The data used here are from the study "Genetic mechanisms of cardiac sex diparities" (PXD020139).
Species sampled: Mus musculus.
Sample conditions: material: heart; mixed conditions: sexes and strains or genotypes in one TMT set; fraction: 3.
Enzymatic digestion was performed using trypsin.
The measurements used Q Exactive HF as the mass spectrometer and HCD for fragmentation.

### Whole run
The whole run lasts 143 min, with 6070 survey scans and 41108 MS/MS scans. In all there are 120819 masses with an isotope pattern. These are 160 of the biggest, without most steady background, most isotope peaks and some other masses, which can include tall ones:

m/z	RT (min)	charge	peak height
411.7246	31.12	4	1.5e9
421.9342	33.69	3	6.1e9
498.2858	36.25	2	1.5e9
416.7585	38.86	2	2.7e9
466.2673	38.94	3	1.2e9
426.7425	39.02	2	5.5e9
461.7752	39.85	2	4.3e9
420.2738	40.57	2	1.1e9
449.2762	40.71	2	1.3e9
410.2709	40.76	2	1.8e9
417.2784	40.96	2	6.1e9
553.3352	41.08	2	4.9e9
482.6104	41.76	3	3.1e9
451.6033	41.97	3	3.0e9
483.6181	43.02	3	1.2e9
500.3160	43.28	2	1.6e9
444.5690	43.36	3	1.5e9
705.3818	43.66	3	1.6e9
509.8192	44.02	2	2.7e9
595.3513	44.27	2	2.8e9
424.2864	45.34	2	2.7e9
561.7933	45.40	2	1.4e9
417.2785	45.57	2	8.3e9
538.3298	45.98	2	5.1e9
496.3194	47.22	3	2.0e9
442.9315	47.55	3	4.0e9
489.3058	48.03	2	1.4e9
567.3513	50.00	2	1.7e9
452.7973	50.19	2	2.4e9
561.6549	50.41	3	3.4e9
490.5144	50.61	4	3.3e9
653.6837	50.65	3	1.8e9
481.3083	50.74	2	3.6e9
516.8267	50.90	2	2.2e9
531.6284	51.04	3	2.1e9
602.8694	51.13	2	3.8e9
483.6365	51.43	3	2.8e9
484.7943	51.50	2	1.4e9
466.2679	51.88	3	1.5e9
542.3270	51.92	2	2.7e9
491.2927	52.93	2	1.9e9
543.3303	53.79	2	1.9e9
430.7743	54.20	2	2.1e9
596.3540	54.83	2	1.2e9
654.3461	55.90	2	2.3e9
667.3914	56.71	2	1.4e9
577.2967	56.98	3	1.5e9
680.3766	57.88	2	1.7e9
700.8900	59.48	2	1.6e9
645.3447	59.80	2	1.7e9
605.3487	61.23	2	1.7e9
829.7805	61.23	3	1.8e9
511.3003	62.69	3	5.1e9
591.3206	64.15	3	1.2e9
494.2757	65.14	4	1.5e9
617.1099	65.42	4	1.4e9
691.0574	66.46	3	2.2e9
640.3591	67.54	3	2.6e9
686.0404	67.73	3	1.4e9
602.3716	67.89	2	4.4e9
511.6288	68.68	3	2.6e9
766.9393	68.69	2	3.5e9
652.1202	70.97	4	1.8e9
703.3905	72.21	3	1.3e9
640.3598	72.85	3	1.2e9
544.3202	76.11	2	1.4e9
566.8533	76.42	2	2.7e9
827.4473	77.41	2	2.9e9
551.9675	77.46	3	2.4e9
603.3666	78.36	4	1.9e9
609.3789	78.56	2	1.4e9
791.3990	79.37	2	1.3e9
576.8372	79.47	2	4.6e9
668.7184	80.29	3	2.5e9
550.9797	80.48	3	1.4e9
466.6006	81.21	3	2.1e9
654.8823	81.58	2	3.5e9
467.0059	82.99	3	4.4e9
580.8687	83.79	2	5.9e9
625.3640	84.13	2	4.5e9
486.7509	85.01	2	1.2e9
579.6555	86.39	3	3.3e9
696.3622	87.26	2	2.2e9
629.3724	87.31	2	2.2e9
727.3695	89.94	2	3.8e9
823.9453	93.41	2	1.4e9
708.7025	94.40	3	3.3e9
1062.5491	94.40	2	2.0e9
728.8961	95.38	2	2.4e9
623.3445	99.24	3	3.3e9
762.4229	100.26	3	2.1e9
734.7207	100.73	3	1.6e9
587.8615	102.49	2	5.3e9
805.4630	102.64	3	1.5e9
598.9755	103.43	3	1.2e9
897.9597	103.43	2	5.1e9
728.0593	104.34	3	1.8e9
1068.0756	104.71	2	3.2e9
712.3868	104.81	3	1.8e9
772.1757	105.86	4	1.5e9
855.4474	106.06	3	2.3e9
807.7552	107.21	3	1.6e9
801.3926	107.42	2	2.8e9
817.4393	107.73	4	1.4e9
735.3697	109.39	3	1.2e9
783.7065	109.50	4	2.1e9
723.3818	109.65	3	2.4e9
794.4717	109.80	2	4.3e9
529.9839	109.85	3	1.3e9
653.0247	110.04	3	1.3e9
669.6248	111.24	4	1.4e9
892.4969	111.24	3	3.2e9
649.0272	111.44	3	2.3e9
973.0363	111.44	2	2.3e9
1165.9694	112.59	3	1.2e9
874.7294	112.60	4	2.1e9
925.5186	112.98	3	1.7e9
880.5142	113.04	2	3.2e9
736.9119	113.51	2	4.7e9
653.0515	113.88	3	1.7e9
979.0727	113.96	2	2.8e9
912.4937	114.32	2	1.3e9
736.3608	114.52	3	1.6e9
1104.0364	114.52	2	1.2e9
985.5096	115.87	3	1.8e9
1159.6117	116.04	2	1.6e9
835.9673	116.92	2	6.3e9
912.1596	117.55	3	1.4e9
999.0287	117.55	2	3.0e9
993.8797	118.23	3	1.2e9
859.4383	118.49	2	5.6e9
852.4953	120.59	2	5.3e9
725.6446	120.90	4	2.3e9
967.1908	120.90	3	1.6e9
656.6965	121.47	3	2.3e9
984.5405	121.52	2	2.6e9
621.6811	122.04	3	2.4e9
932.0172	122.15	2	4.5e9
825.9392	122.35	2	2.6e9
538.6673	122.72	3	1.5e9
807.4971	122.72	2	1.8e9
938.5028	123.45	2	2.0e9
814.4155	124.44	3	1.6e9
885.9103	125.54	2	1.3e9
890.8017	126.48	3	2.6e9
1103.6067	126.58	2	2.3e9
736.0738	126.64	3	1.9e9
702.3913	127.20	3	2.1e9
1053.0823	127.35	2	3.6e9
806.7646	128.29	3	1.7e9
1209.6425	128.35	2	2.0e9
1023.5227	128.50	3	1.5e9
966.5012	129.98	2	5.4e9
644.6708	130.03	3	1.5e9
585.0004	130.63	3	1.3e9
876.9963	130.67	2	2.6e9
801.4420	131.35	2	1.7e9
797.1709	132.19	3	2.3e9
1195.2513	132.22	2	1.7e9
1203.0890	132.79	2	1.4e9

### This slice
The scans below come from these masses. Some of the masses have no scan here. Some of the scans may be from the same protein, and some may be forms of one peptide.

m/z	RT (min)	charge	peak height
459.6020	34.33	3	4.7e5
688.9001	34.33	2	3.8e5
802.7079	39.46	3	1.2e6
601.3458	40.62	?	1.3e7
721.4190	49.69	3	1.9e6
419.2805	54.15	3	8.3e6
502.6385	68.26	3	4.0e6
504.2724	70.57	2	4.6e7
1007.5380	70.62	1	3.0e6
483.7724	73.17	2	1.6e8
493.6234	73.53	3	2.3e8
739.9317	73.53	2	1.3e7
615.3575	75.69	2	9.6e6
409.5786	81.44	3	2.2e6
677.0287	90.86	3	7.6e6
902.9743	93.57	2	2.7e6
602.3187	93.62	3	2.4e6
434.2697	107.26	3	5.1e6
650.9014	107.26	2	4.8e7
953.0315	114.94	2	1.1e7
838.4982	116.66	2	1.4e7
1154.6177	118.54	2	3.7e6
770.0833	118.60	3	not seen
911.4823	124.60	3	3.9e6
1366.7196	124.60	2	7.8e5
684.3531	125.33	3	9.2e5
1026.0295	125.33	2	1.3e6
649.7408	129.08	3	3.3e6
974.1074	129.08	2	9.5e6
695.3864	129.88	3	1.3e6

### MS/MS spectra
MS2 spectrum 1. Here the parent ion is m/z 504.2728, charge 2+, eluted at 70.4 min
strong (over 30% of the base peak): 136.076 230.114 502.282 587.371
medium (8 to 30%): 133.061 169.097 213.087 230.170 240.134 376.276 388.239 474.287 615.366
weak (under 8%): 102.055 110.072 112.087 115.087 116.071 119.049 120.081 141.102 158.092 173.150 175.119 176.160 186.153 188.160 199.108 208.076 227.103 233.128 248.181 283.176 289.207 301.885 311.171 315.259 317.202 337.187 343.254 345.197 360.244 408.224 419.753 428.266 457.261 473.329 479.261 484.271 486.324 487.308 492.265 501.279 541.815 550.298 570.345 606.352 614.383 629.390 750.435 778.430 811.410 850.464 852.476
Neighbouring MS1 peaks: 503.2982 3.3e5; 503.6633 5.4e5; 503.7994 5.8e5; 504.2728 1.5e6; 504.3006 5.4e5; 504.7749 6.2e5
Annotated peaks: 133.061 (y1); 230.114 (y2); 317.202 (b1); 388.239 (b2); 502.282 (b3); 615.366 (b4); 778.430 (b5); 213.087 (y2-NH3); 484.271 (b3-H2O); 289.207 (a1); 360.244 (a2); 474.287 (a3); 587.371 (a4); 750.435 (a5); 136.076 (Imm-Y); 230.170 (cleaved tag)
Match: (+229.16)-SANIYPN
P(correct): 95%

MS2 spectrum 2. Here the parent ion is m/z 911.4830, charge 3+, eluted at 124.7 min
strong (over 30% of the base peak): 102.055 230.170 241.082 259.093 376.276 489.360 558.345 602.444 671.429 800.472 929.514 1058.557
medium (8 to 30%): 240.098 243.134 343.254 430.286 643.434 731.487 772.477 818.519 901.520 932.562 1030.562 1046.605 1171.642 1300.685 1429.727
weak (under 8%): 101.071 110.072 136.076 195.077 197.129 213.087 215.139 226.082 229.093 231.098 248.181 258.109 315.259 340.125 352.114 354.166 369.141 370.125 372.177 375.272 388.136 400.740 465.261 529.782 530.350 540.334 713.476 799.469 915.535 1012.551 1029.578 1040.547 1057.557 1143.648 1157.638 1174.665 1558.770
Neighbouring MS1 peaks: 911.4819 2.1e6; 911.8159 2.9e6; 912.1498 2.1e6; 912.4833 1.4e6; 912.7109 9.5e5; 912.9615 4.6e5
Annotated peaks: 376.276 (y1); 489.360 (y2); 602.444 (y3); 731.487 (y4); 818.519 (y5); 932.562 (y6); 1046.605 (y7); 1174.665 (y8); 343.254 (b1); 430.286 (b2); 558.345 (b3); 671.429 (b4); 800.472 (b5); 929.514 (b6); 1058.557 (b7); 1171.642 (b8); 1300.685 (b9); 1429.727 (b10); 1558.770 (b11); 713.476 (y4-H2O); 915.535 (y6-NH3); 1029.578 (y7-NH3); 1157.638 (y8-NH3); 540.334 (b3-H2O); 1040.547 (b7-H2O); 315.259 (a1); 530.350 (a3); 643.434 (a4); 772.477 (a5); 901.520 (a6); 1030.562 (a7); 1143.648 (a8); 215.139 (int. LE-CO); 229.093 (int. NN); 231.098 (int. EE-CO); 240.098 (int. EQ-H2O); 241.082 (int. EE-H2O); 243.134 (int. LE); 258.109 (int. EQ); 259.093 (int. EE); 354.166 (int. LEE-H2O); 370.125 (int. EEE-H2O); 372.177 (int. LEE); 388.136 (int. EEE); 101.071 (Imm-Q); 102.055 (Imm-E); 230.170 (cleaved tag)
Match: (+229.16)-LSQLEEELEEEQNNSELLK(+229.16)
P(correct): 99%

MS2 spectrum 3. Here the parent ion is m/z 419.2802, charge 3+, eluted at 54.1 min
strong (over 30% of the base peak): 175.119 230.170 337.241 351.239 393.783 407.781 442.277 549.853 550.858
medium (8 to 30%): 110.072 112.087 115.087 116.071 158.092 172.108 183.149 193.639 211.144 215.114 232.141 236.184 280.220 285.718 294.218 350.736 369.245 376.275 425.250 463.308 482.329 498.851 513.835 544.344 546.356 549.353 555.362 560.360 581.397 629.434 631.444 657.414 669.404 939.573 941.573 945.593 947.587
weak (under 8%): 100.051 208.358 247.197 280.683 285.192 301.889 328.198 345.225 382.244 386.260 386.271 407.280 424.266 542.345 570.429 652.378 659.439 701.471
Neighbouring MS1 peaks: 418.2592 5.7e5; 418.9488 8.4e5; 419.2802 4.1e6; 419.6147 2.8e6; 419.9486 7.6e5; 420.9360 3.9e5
Annotated peaks: 175.119 (y1); 232.141 (y2); 345.225 (y3); 442.277 (y4); 555.362 (y5); 669.404 (y6); 294.218 (b1(2+)); 701.471 (b2); 351.239 (b2(2+)); 407.781 (b3(2+)); 158.092 (y1-NH3); 215.114 (y2-NH3); 328.198 (y3-NH3); 424.266 (y4-H2O); 425.250 (y4-NH3); 652.378 (y6-NH3); 112.087 (Imm-R-NH3); 230.170 (cleaved tag)
Match: (+229.16)-K(+229.16)NIPLGR
P(correct): 99%

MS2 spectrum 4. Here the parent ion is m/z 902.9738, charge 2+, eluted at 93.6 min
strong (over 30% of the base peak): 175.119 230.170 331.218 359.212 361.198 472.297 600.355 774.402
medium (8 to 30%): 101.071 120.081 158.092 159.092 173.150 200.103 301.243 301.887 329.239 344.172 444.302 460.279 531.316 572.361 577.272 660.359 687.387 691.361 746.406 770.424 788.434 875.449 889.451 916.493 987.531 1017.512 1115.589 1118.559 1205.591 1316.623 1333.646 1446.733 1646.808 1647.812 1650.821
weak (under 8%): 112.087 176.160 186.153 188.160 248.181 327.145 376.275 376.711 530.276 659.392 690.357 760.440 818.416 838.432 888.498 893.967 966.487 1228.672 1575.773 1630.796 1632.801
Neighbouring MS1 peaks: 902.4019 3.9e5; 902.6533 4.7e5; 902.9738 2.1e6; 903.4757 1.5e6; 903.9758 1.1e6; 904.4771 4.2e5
Annotated peaks: 175.119 (y1); 361.198 (y2); 577.272 (y4); 690.357 (y5); 818.416 (y6); 889.451 (y7); 1017.512 (y8); 1118.559 (y9); 1205.591 (y10); 1333.646 (y11); 1446.733 (y12); 359.212 (b1); 472.297 (b2); 600.355 (b3); 687.387 (b4); 788.434 (b5); 916.493 (b6); 987.531 (b7); 1115.589 (b8); 1228.672 (b9); 158.092 (y1-NH3); 344.172 (y2-NH3); 1316.623 (y11-NH3); 770.424 (b5-H2O); 331.218 (a1); 444.302 (a2); 572.361 (a3); 659.392 (a4); 760.440 (a5); 888.498 (a6); 893.967 (precursor-H2O(2+)); 200.103 (int. QA); 101.071 (Imm-Q); 112.087 (Imm-R-NH3); 159.092 (Imm-W); 230.170 (cleaved tag)
Match: (+229.16)-ELQSTQAQLSEWR
P(correct): 99%

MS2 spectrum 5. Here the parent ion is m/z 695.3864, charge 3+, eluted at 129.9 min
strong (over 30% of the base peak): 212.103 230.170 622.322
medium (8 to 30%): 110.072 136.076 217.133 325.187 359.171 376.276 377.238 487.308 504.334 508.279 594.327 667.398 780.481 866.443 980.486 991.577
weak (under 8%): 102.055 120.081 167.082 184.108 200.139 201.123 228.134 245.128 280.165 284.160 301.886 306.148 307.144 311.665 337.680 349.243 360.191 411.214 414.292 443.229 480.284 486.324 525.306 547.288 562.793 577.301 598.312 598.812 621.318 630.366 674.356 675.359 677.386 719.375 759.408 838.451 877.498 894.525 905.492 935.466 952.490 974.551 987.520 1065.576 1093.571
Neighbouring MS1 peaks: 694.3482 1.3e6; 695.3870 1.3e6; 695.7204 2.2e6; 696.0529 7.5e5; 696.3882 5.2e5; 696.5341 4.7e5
Annotated peaks: 376.276 (y1); 504.334 (y2); 667.398 (y3); 780.481 (y4); 894.525 (y5); 991.577 (y6); 377.238 (b1); 508.279 (b2); 622.322 (b3); 719.375 (b4); 866.443 (b5); 980.486 (b6); 1093.571 (b7); 486.324 (y2-H2O); 487.308 (y2-NH3); 877.498 (y5-NH3); 974.551 (y6-NH3); 349.243 (a1); 480.284 (a2); 594.327 (a3); 838.451 (a5); 952.490 (a6); 1065.576 (a7); 184.108 (int. NP-CO); 200.139 (int. NL-CO); 212.103 (int. NP); 217.133 (int. PF-CO); 228.134 (int. NL); 245.128 (int. PF); 325.187 (int. NLP); 359.171 (int. NPF); 120.081 (Imm-F); 136.076 (Imm-Y); 230.170 (cleaved tag)
Match: (+229.16)-FMNPFNLPNLYQK(+229.16)
P(correct): 99%

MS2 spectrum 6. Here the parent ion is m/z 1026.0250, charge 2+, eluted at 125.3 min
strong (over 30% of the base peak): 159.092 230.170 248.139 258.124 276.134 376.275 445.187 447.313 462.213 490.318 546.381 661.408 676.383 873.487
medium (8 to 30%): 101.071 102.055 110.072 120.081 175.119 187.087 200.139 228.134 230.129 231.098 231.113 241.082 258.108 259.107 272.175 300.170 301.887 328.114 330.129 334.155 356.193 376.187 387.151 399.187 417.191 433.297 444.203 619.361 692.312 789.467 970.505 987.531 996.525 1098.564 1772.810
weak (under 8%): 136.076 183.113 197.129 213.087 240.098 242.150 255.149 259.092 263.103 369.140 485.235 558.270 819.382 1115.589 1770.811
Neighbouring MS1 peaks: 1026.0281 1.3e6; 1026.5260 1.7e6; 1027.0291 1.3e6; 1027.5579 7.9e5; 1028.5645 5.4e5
Annotated peaks: 376.275 (y1); 447.313 (y2); 546.381 (y3); 661.408 (y4); 873.487 (y6); 987.531 (y7); 1115.589 (y8); 276.134 (b2); 462.213 (b3); 970.505 (y7-NH3); 1098.564 (y8-NH3); 258.124 (b2-H2O); 259.107 (b2-NH3); 444.203 (b3-H2O); 445.187 (b3-NH3); 558.270 (b4-NH3); 819.382 (b6-H2O); 101.071 (a1); 248.139 (a2); 200.139 (int. VQ-CO); 213.087 (int. PD); 228.134 (int. VQ); 263.103 (int. FD); 272.175 (int. WI-CO); 300.170 (int. WI); 328.114 (int. PDD); 330.129 (int. DDV); 334.155 (int. FW); 376.187 (int. IFD); 120.081 (Imm-F); 159.092 (Imm-W); 230.170 (cleaved tag)
Match: QFWIFDVQNPDDVAK(+229.16)
P(correct): 99%

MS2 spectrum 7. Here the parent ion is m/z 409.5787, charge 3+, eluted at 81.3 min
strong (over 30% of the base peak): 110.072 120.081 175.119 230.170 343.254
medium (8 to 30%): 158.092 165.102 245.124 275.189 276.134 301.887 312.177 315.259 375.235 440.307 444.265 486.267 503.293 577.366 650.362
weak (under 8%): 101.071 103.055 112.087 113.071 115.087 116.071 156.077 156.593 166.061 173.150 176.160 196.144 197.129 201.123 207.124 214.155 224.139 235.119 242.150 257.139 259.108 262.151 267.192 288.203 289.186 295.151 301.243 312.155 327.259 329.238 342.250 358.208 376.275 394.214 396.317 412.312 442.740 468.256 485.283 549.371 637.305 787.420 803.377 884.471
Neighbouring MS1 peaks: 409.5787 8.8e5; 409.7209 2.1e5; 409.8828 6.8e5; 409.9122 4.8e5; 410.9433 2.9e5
Annotated peaks: 175.119 (y1); 262.151 (y2); 375.235 (y3); 503.293 (y4); 650.362 (y5); 787.420 (y6); 394.214 (y6(2+)); 884.471 (y7); 442.740 (y7(2+)); 343.254 (b1); 440.307 (b2); 577.366 (b3); 289.186 (b3(2+)); 158.092 (y1-NH3); 245.124 (y2-NH3); 358.208 (y3-NH3); 485.283 (y4-H2O); 486.267 (y4-NH3); 315.259 (a1); 412.312 (a2); 549.371 (a3); 201.123 (int. LS); 207.124 (int. PH-CO); 214.155 (int. QL-CO); 235.119 (int. PH); 242.150 (int. QL); 276.134 (int. FQ); 101.071 (Imm-Q); 110.072 (Imm-H); 112.087 (Imm-R-NH3); 120.081 (Imm-F); 230.170 (cleaved tag)
Match: (+229.16)-LPHFQLSR
P(correct): 99%

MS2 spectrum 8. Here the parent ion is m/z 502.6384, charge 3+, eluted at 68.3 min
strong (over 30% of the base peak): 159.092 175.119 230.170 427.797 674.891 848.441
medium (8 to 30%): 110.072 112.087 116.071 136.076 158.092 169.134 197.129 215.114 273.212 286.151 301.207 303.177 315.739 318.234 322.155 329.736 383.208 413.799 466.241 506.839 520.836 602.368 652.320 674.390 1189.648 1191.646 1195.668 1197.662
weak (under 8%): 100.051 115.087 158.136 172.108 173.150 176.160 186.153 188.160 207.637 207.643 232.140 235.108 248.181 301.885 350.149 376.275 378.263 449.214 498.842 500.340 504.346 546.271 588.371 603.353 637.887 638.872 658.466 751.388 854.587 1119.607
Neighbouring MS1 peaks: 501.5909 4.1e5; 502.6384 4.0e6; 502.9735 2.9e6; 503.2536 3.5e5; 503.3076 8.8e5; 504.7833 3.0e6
Annotated peaks: 175.119 (y1); 232.140 (y2); 303.177 (y3); 466.241 (y4); 652.320 (y5); 751.388 (y6); 848.441 (y7); 603.353 (y8(2+)); 301.207 (b1); 658.466 (b2); 329.736 (b2(2+)); 378.263 (b3(2+)); 854.587 (b4); 427.797 (b4(2+)); 520.836 (b5(2+)); 602.368 (b6(2+)); 637.887 (b7(2+)); 158.092 (y1-NH3); 215.114 (y2-NH3); 286.151 (y3-NH3); 449.214 (y4-NH3); 273.212 (a1); 169.134 (int. PV-CO); 197.129 (int. PV); 235.108 (int. YA); 322.155 (int. WY-CO); 350.149 (int. WY); 383.208 (int. PVW); 546.271 (int. PVWY); 112.087 (Imm-R-NH3); 136.076 (Imm-Y); 159.092 (Imm-W); 230.170 (cleaved tag)
Match: (+229.16)-AK(+229.16)PVWYAGR
P(correct): 99%

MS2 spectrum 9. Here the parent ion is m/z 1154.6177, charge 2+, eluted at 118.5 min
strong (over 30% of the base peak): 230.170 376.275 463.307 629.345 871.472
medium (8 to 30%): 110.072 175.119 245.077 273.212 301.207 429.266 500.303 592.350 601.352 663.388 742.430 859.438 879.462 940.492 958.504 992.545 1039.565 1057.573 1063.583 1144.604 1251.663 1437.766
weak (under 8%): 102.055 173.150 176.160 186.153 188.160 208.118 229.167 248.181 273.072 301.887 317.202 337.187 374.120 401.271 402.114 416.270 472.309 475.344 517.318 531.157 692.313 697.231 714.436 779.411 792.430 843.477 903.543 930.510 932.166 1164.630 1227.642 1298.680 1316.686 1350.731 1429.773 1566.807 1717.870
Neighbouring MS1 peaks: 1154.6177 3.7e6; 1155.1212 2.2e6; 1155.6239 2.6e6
Annotated peaks: 376.275 (y1); 463.307 (y2); 592.350 (y3); 663.388 (y4); 792.430 (y5); 879.462 (y6); 992.545 (y7); 1063.583 (y8); 1164.630 (y9); 1251.663 (y10); 1350.731 (y11); 1437.766 (y12); 1566.807 (y13); 940.492 (y16(2+)); 301.207 (b1); 429.266 (b2); 500.303 (b3); 629.345 (b4); 742.430 (b5); 871.472 (b6); 958.504 (b7); 1057.573 (b8); 1144.604 (b9); 1316.686 (b11); 1429.773 (b12); 1039.565 (b8-H2O); 1227.642 (b10-H2O); 1298.680 (b11-H2O); 273.212 (a1); 401.271 (a2); 472.309 (a3); 601.352 (a4); 714.436 (a5); 843.477 (a6); 930.510 (a7); 102.055 (Imm-E); 230.170 (cleaved tag)
Match: (+229.16)-AQAELESVSTALSEAESK(+229.16)
P(correct): 99%

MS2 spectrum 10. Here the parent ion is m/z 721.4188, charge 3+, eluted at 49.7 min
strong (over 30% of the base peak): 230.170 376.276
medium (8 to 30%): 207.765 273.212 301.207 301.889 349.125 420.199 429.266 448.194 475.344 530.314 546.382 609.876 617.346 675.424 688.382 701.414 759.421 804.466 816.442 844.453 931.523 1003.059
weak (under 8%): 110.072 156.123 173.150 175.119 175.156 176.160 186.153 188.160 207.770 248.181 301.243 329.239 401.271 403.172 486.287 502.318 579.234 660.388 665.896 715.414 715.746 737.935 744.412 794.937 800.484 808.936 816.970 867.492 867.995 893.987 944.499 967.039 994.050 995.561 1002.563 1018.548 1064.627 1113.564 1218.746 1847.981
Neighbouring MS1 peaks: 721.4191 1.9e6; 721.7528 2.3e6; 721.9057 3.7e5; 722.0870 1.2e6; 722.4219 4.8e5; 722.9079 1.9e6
Annotated peaks: 376.276 (y1); 475.344 (y2); 546.382 (y3); 675.424 (y4); 804.466 (y5); 1218.746 (y7); 609.876 (y7(2+)); 737.935 (y10(2+)); 816.970 (y12(2+)); 867.492 (y13(2+)); 931.523 (y14(2+)); 301.207 (b1); 429.266 (b2); 530.314 (b3); 617.346 (b4); 688.382 (b5); 759.421 (b6); 816.442 (b7); 944.499 (b8); 744.412 (b11(2+)); 808.936 (b12(2+)); 844.453 (b13(2+)); 893.987 (b14(2+)); 273.212 (a1); 401.271 (a2); 502.318 (a3); 660.388 (a5); 715.414 (precursor-H2O(3+)); 715.746 (precursor-NH3(3+)); 230.170 (cleaved tag); 867.995 (y13(2+)+i)
Match: (+229.16)-AQTSAAGQGK(+229.16)EEAVK(+229.16)
P(correct): 99%

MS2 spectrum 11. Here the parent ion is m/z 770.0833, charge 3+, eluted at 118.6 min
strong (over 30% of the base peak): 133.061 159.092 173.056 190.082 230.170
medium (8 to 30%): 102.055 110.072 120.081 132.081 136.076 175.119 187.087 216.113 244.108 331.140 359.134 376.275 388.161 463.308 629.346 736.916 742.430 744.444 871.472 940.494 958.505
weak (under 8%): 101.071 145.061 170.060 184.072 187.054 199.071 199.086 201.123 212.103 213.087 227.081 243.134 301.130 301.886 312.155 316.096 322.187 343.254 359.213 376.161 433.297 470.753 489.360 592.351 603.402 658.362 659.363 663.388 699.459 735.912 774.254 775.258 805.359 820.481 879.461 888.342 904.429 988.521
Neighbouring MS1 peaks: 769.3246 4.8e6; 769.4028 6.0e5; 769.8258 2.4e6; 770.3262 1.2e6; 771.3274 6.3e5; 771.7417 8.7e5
The same neutral mass as scan 9, in a different charge state and at about the same time. Shared peaks include that scan's b6, b7, y1, y2, y3, y4, y6 and y16(2+).
Annotated peaks: 376.275 (y1); 463.308 (y2); 592.351 (y3); 663.388 (y4); 879.461 (y6); 940.494 (y16(2+)); 629.346 (b4); 742.430 (b5); 871.472 (b6); 958.505 (b7); 101.071 (Imm-Q); 102.055 (Imm-E); 230.170 (cleaved tag)
Match: (+229.16)-AQAELESVSTALSEAESK(+229.16)
P(correct): 90%

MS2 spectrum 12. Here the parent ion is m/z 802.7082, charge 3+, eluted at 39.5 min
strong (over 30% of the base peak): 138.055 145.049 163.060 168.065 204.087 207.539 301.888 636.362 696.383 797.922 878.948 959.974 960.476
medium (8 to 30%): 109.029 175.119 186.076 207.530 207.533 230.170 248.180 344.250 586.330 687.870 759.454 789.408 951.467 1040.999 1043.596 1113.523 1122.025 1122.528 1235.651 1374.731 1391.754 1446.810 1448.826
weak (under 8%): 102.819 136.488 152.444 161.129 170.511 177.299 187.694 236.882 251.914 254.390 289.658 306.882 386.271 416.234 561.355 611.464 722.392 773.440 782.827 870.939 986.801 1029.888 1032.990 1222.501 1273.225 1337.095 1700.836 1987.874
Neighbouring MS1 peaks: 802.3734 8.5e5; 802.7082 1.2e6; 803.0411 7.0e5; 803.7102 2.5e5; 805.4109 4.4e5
Annotated peaks: no assignments
Match: no peptide assigned

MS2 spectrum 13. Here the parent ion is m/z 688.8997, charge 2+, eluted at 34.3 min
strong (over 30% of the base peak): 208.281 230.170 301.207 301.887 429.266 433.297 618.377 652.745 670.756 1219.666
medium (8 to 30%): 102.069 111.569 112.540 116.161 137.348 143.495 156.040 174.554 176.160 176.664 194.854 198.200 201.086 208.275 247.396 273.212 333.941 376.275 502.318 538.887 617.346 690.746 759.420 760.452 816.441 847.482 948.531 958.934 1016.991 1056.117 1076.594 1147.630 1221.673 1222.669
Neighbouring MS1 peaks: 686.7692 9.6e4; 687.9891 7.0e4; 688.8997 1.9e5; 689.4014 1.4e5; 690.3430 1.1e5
Compared with scan 10, this peptide measures about 785.45 Da lighter. The peaks in common include that scan's b1, b2, b4, b6, b7 and y1. Shifted by that mass: scan 10's y7 to 433.297 (y2 here).
Annotated peaks: 376.275 (y1); 433.297 (y2); 618.377 (y4); 760.452 (y6); 847.482 (y7); 948.531 (y8); 1076.594 (y9); 301.207 (b1); 429.266 (b2); 617.346 (b4); 759.420 (b6); 816.441 (b7); 273.212 (a1); 502.318 (a3); 230.170 (cleaved tag)
Match: (+229.16)-AQTSAAGQGK(+229.16)
P(correct): 99%

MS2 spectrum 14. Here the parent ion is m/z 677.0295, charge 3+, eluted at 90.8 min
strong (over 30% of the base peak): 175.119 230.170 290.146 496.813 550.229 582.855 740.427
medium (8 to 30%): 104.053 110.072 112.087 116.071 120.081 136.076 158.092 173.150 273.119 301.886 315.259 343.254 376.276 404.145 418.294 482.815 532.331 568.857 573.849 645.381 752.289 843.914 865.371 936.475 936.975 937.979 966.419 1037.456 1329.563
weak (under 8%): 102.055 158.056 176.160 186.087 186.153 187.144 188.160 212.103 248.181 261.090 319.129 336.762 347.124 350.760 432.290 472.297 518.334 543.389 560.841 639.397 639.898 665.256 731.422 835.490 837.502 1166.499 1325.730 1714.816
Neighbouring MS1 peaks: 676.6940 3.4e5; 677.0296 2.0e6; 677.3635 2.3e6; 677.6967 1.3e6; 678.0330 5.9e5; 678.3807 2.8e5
Annotated peaks: 175.119 (y1); 290.146 (y2); 550.229 (y4); 665.256 (y5); 752.289 (y6); 865.371 (y7); 966.419 (y8); 1037.456 (y9); 1166.499 (y10); 1329.563 (y11); 843.914 (y12(2+)); 343.254 (b1); 350.760 (b2(2+)); 432.290 (b3(2+)); 496.813 (b4(2+)); 532.331 (b5(2+)); 582.855 (b6(2+)); 639.397 (b7(2+)); 740.427 (b9(2+)); 158.092 (y1-NH3); 273.119 (y2-NH3); 573.849 (b6-H2O(2+)); 731.422 (b9-H2O(2+)); 315.259 (a1); 261.090 (int. ME); 102.055 (Imm-E); 104.053 (Imm-M); 112.087 (Imm-R-NH3); 136.076 (Imm-Y); 230.170 (cleaved tag); 639.898 (b7(2+)+i)
Match: (+229.16)-LK(+229.16)YEATISDMEDR
P(correct): 99%

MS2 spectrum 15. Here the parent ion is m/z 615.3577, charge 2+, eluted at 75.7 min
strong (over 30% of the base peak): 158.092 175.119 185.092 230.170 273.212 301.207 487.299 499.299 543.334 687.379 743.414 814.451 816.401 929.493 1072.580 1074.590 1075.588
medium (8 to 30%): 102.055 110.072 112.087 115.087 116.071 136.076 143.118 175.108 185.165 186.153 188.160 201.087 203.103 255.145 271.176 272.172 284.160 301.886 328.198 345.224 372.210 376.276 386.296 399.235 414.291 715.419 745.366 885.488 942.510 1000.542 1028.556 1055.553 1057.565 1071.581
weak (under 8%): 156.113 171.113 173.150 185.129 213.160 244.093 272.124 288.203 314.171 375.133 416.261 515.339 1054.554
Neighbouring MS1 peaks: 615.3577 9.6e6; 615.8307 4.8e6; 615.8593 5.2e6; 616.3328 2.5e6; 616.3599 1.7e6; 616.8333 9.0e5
Annotated peaks: 175.119 (y1); 288.203 (y2); 345.224 (y3); 416.261 (y4); 487.299 (y5); 687.379 (y7); 301.207 (b1); 414.291 (b2); 543.334 (b3); 743.414 (b5); 814.451 (b6); 885.488 (b7); 942.510 (b8); 158.092 (y1-NH3); 271.176 (y2-NH3); 328.198 (y3-NH3); 399.235 (y4-NH3); 273.212 (a1); 386.296 (a2); 515.339 (a3); 715.419 (a5); 143.118 (int. GL-CO); 171.113 (int. GL); 201.087 (int. EA); 272.124 (int. AEA); 314.171 (int. LEA); 102.055 (Imm-E); 112.087 (Imm-R-NH3); 230.170 (cleaved tag)
Match: (+229.16)-ALEAEAAGLR
P(correct): 99%

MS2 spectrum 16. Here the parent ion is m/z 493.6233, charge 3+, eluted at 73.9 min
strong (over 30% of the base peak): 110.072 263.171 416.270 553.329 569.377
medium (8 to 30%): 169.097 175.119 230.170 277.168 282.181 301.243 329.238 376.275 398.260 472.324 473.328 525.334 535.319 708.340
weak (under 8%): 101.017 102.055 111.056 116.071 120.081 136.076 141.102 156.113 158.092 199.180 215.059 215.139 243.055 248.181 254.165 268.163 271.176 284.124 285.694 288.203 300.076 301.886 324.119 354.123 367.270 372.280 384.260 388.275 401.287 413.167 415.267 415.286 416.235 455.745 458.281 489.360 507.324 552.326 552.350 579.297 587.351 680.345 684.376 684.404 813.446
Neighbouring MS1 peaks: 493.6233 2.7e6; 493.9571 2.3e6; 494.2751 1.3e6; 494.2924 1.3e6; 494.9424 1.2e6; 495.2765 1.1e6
Annotated peaks: 175.119 (y1); 288.203 (y2); 401.287 (y3); 472.324 (y4); 569.377 (y5); 684.404 (y6); 813.446 (y7); 329.238 (b1); 416.270 (b2); 553.329 (b3); 277.168 (b3(2+)); 455.745 (b6(2+)); 158.092 (y1-NH3); 271.176 (y2-NH3); 384.260 (y3-NH3); 552.350 (y5-NH3); 398.260 (b2-H2O); 535.319 (b3-H2O); 268.163 (b3-H2O(2+)); 301.243 (a1); 388.275 (a2); 525.334 (a3); 141.102 (int. PA-CO); 169.097 (int. PA); 282.181 (int. PAL); 284.124 (int. DPA); 413.167 (int. EDPA); 102.055 (Imm-E); 110.072 (Imm-H); 230.170 (cleaved tag)
Match: (+229.16)-VSHIEDPALIR
P(correct): 99%

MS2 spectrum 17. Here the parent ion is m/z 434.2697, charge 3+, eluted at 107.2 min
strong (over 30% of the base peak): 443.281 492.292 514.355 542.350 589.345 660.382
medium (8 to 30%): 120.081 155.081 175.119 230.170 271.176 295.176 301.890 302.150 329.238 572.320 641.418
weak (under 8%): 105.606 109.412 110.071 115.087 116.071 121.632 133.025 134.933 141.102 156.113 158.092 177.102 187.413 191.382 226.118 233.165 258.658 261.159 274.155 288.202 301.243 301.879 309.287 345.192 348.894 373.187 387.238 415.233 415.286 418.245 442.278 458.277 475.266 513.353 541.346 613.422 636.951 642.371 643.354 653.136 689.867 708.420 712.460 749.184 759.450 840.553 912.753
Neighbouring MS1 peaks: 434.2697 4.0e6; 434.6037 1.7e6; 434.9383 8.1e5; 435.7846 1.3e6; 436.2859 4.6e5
Annotated peaks: 175.119 (y1); 288.202 (y2); 492.292 (y4); 589.345 (y5); 295.176 (y5(2+)); 660.382 (y6); 759.450 (y7); 329.238 (b1); 443.281 (b2); 542.350 (b3); 641.418 (b4); 712.460 (b5); 158.092 (y1-NH3); 271.176 (y2-NH3); 418.245 (y3-NH3); 475.266 (y4-NH3); 572.320 (y5-NH3); 643.354 (y6-NH3); 301.243 (a1); 415.286 (a2); 514.355 (a3); 613.422 (a4); 155.081 (int. PG); 226.118 (int. APG); 233.165 (int. FI-CO); 261.159 (int. FI); 302.150 (int. PGF); 373.187 (int. APGF); 415.233 (int. PGFI); 120.081 (Imm-F); 230.170 (cleaved tag)
Match: (+229.16)-VNVVAPGFIR
P(correct): 99%

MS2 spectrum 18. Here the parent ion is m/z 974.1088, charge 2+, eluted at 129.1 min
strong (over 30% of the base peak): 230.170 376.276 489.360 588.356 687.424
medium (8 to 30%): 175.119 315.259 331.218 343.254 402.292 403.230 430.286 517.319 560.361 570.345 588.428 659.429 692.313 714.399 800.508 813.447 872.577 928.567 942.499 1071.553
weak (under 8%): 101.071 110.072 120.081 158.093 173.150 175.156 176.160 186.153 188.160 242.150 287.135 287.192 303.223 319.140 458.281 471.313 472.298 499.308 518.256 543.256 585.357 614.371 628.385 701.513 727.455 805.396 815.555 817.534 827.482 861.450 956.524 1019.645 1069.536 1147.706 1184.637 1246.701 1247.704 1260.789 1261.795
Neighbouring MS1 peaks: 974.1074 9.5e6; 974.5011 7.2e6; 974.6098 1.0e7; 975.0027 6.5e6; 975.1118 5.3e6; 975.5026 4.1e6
Annotated peaks: 376.276 (y1); 489.360 (y2); 588.428 (y3); 701.513 (y4); 815.555 (y5); 872.577 (y6); 1019.645 (y7); 1147.706 (y8); 1260.789 (y9); 331.218 (b1); 430.286 (b2); 517.319 (b3); 588.356 (b4); 687.424 (b5); 800.508 (b6); 928.567 (b7); 1246.701 (b10); 499.308 (b3-H2O); 570.345 (b4-H2O); 303.223 (a1); 402.292 (a2); 560.361 (a4); 659.429 (a5); 242.150 (int. LQ); 319.140 (int. FGN); 101.071 (Imm-Q); 120.081 (Imm-F); 230.170 (cleaved tag); 1247.704 (b10+i); 1261.795 (y9+i)
Match: (+229.16)-TVSAVLQFGNIVLK(+229.16)
P(correct): 99%

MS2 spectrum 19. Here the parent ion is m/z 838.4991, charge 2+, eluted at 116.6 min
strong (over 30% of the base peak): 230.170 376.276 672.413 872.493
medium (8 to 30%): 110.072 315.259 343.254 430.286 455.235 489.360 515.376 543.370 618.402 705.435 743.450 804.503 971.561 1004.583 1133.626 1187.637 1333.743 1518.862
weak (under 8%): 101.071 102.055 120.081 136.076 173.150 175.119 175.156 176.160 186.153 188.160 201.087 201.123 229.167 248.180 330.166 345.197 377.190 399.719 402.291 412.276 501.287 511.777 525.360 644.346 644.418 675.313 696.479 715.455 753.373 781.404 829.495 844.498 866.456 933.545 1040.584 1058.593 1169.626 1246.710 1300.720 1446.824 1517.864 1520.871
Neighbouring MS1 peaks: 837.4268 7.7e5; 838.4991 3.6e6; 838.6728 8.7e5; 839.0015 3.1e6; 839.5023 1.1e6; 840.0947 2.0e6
Annotated peaks: 376.276 (y1); 489.360 (y2); 618.402 (y3); 705.435 (y4); 804.503 (y5); 933.545 (y6); 1004.583 (y7); 1133.626 (y8); 1246.710 (y9); 1333.743 (y10); 343.254 (b1); 430.286 (b2); 543.370 (b3); 672.413 (b4); 743.450 (b5); 872.493 (b6); 971.561 (b7); 1058.593 (b8); 1187.637 (b9); 1300.720 (b10); 412.276 (b2-H2O); 525.360 (b3-H2O); 1040.584 (b8-H2O); 1169.626 (b9-H2O); 315.259 (a1); 402.291 (a2); 515.376 (a3); 644.418 (a4); 715.455 (a5); 844.498 (a6); 829.495 (precursor-H2O(2+)); 201.087 (int. EA); 201.123 (int. SL); 330.166 (int. SLE); 102.055 (Imm-E); 230.170 (cleaved tag)
Match: (+229.16)-LSLEAEVSELK(+229.16)
P(correct): 99%

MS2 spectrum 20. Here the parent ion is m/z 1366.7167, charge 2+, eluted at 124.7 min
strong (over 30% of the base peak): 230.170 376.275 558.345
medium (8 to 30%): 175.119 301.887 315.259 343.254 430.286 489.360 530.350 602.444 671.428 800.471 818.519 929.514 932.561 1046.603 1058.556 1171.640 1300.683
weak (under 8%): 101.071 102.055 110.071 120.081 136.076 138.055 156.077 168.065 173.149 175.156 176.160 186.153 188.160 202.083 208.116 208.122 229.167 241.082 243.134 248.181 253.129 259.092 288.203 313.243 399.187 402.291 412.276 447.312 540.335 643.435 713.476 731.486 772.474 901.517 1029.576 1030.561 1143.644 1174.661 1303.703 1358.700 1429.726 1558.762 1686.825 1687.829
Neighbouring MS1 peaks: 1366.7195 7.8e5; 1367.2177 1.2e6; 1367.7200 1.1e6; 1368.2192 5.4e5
Same neutral mass as scan 2, in a different charge state and at about the same time. The peaks in common include scan 2's y1, y2, y3, y4, y5, y6, y7 and y8.
Annotated peaks: 376.275 (y1); 489.360 (y2); 602.444 (y3); 731.486 (y4); 818.519 (y5); 932.561 (y6); 1046.603 (y7); 1174.661 (y8); 1303.703 (y9); 343.254 (b1); 430.286 (b2); 558.345 (b3); 671.428 (b4); 800.471 (b5); 929.514 (b6); 1058.556 (b7); 1171.640 (b8); 1300.683 (b9); 1429.726 (b10); 1558.762 (b11); 1686.825 (b12); 713.476 (y4-H2O); 1029.576 (y7-NH3); 412.276 (b2-H2O); 540.335 (b3-H2O); 315.259 (a1); 402.291 (a2); 530.350 (a3); 643.435 (a4); 772.474 (a5); 901.517 (a6); 1030.561 (a7); 1143.644 (a8); 202.083 (int. NS); 241.082 (int. EE-H2O); 243.134 (int. LE); 259.092 (int. EE); 101.071 (Imm-Q); 102.055 (Imm-E); 230.170 (cleaved tag); 1687.829 (b12+i)
Match: (+229.16)-LSQLEEELEEEQNNSELLK(+229.16)
P(correct): 99%

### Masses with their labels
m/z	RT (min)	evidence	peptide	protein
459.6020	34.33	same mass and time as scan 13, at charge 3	(+229.16)-AQTSAAGQGK(+229.16)	Myh14
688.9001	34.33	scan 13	(+229.16)-AQTSAAGQGK(+229.16)	Myh14
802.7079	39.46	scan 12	unlabelled	-
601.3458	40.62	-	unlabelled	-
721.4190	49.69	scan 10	(+229.16)-AQTSAAGQGK(+229.16)EEAVK(+229.16)	Myh14
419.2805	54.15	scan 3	(+229.16)-K(+229.16)NIPLGR	Cbr4
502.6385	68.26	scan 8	(+229.16)-AK(+229.16)PVWYAGR	Ogdh
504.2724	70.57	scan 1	(+229.16)-SANIYPN	Ndufb4
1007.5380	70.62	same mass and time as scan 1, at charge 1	(+229.16)-SANIYPN	Ndufb4
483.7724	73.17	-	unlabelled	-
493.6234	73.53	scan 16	(+229.16)-VSHIEDPALIR	Ndufb4
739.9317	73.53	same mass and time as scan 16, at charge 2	(+229.16)-VSHIEDPALIR	Ndufb4
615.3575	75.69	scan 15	(+229.16)-ALEAEAAGLR	Myh14
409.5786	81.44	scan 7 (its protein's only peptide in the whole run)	(+229.16)-LPHFQLSR	Tmem33 (rests on one peptide)
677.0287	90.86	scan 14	(+229.16)-LK(+229.16)YEATISDMEDR	Myh14
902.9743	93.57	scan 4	(+229.16)-ELQSTQAQLSEWR	Myh14
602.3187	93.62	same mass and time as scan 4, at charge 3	(+229.16)-ELQSTQAQLSEWR	Myh14
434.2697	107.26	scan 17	(+229.16)-VNVVAPGFIR	Cbr4
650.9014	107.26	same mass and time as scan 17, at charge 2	(+229.16)-VNVVAPGFIR	Cbr4
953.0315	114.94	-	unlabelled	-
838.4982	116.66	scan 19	(+229.16)-LSLEAEVSELK(+229.16)	Myh14
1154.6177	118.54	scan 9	(+229.16)-AQAELESVSTALSEAESK(+229.16)	Myh14
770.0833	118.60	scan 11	(+229.16)-AQAELESVSTALSEAESK(+229.16)	Myh14
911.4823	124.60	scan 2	(+229.16)-LSQLEEELEEEQNNSELLK(+229.16)	Myh14
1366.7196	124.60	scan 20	(+229.16)-LSQLEEELEEEQNNSELLK(+229.16)	Myh14
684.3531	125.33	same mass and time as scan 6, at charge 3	QFWIFDVQNPDDVAK(+229.16)	Cd36
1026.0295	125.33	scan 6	QFWIFDVQNPDDVAK(+229.16)	Cd36
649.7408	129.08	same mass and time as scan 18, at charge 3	(+229.16)-TVSAVLQFGNIVLK(+229.16)	Myh14
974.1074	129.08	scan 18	(+229.16)-TVSAVLQFGNIVLK(+229.16)	Myh14
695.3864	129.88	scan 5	(+229.16)-FMNPFNLPNLYQK(+229.16)	Stip1

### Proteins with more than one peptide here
- Scans 1 and 16: 2 peptides of NADH dehydrogenase [ubiquinone] 1 beta subcomplex subunit 4 (Ndufb4, Q9CQC7). These scans cover residues 57-67 and 73-79 of its 129 residues.
- Scans 2, 4, 9, 10, 11, 13, 14, 15, 18, 19 and 20: 9 peptides of Myosin-14 (Myh14, Q6URW6). These scans cover residues 372-385, 1051-1063, 1248-1258, 1306-1323, 1361-1370, 1386-1398, 1652-1666 and 1759-1777 of its 2000 residues.
- Scans 3 and 17: 2 peptides of 3-oxoacyl-[acyl-carrier-protein] reductase (Cbr4, Q91VT4). These scans cover residues 172-181 and 195-201 of its 236 residues.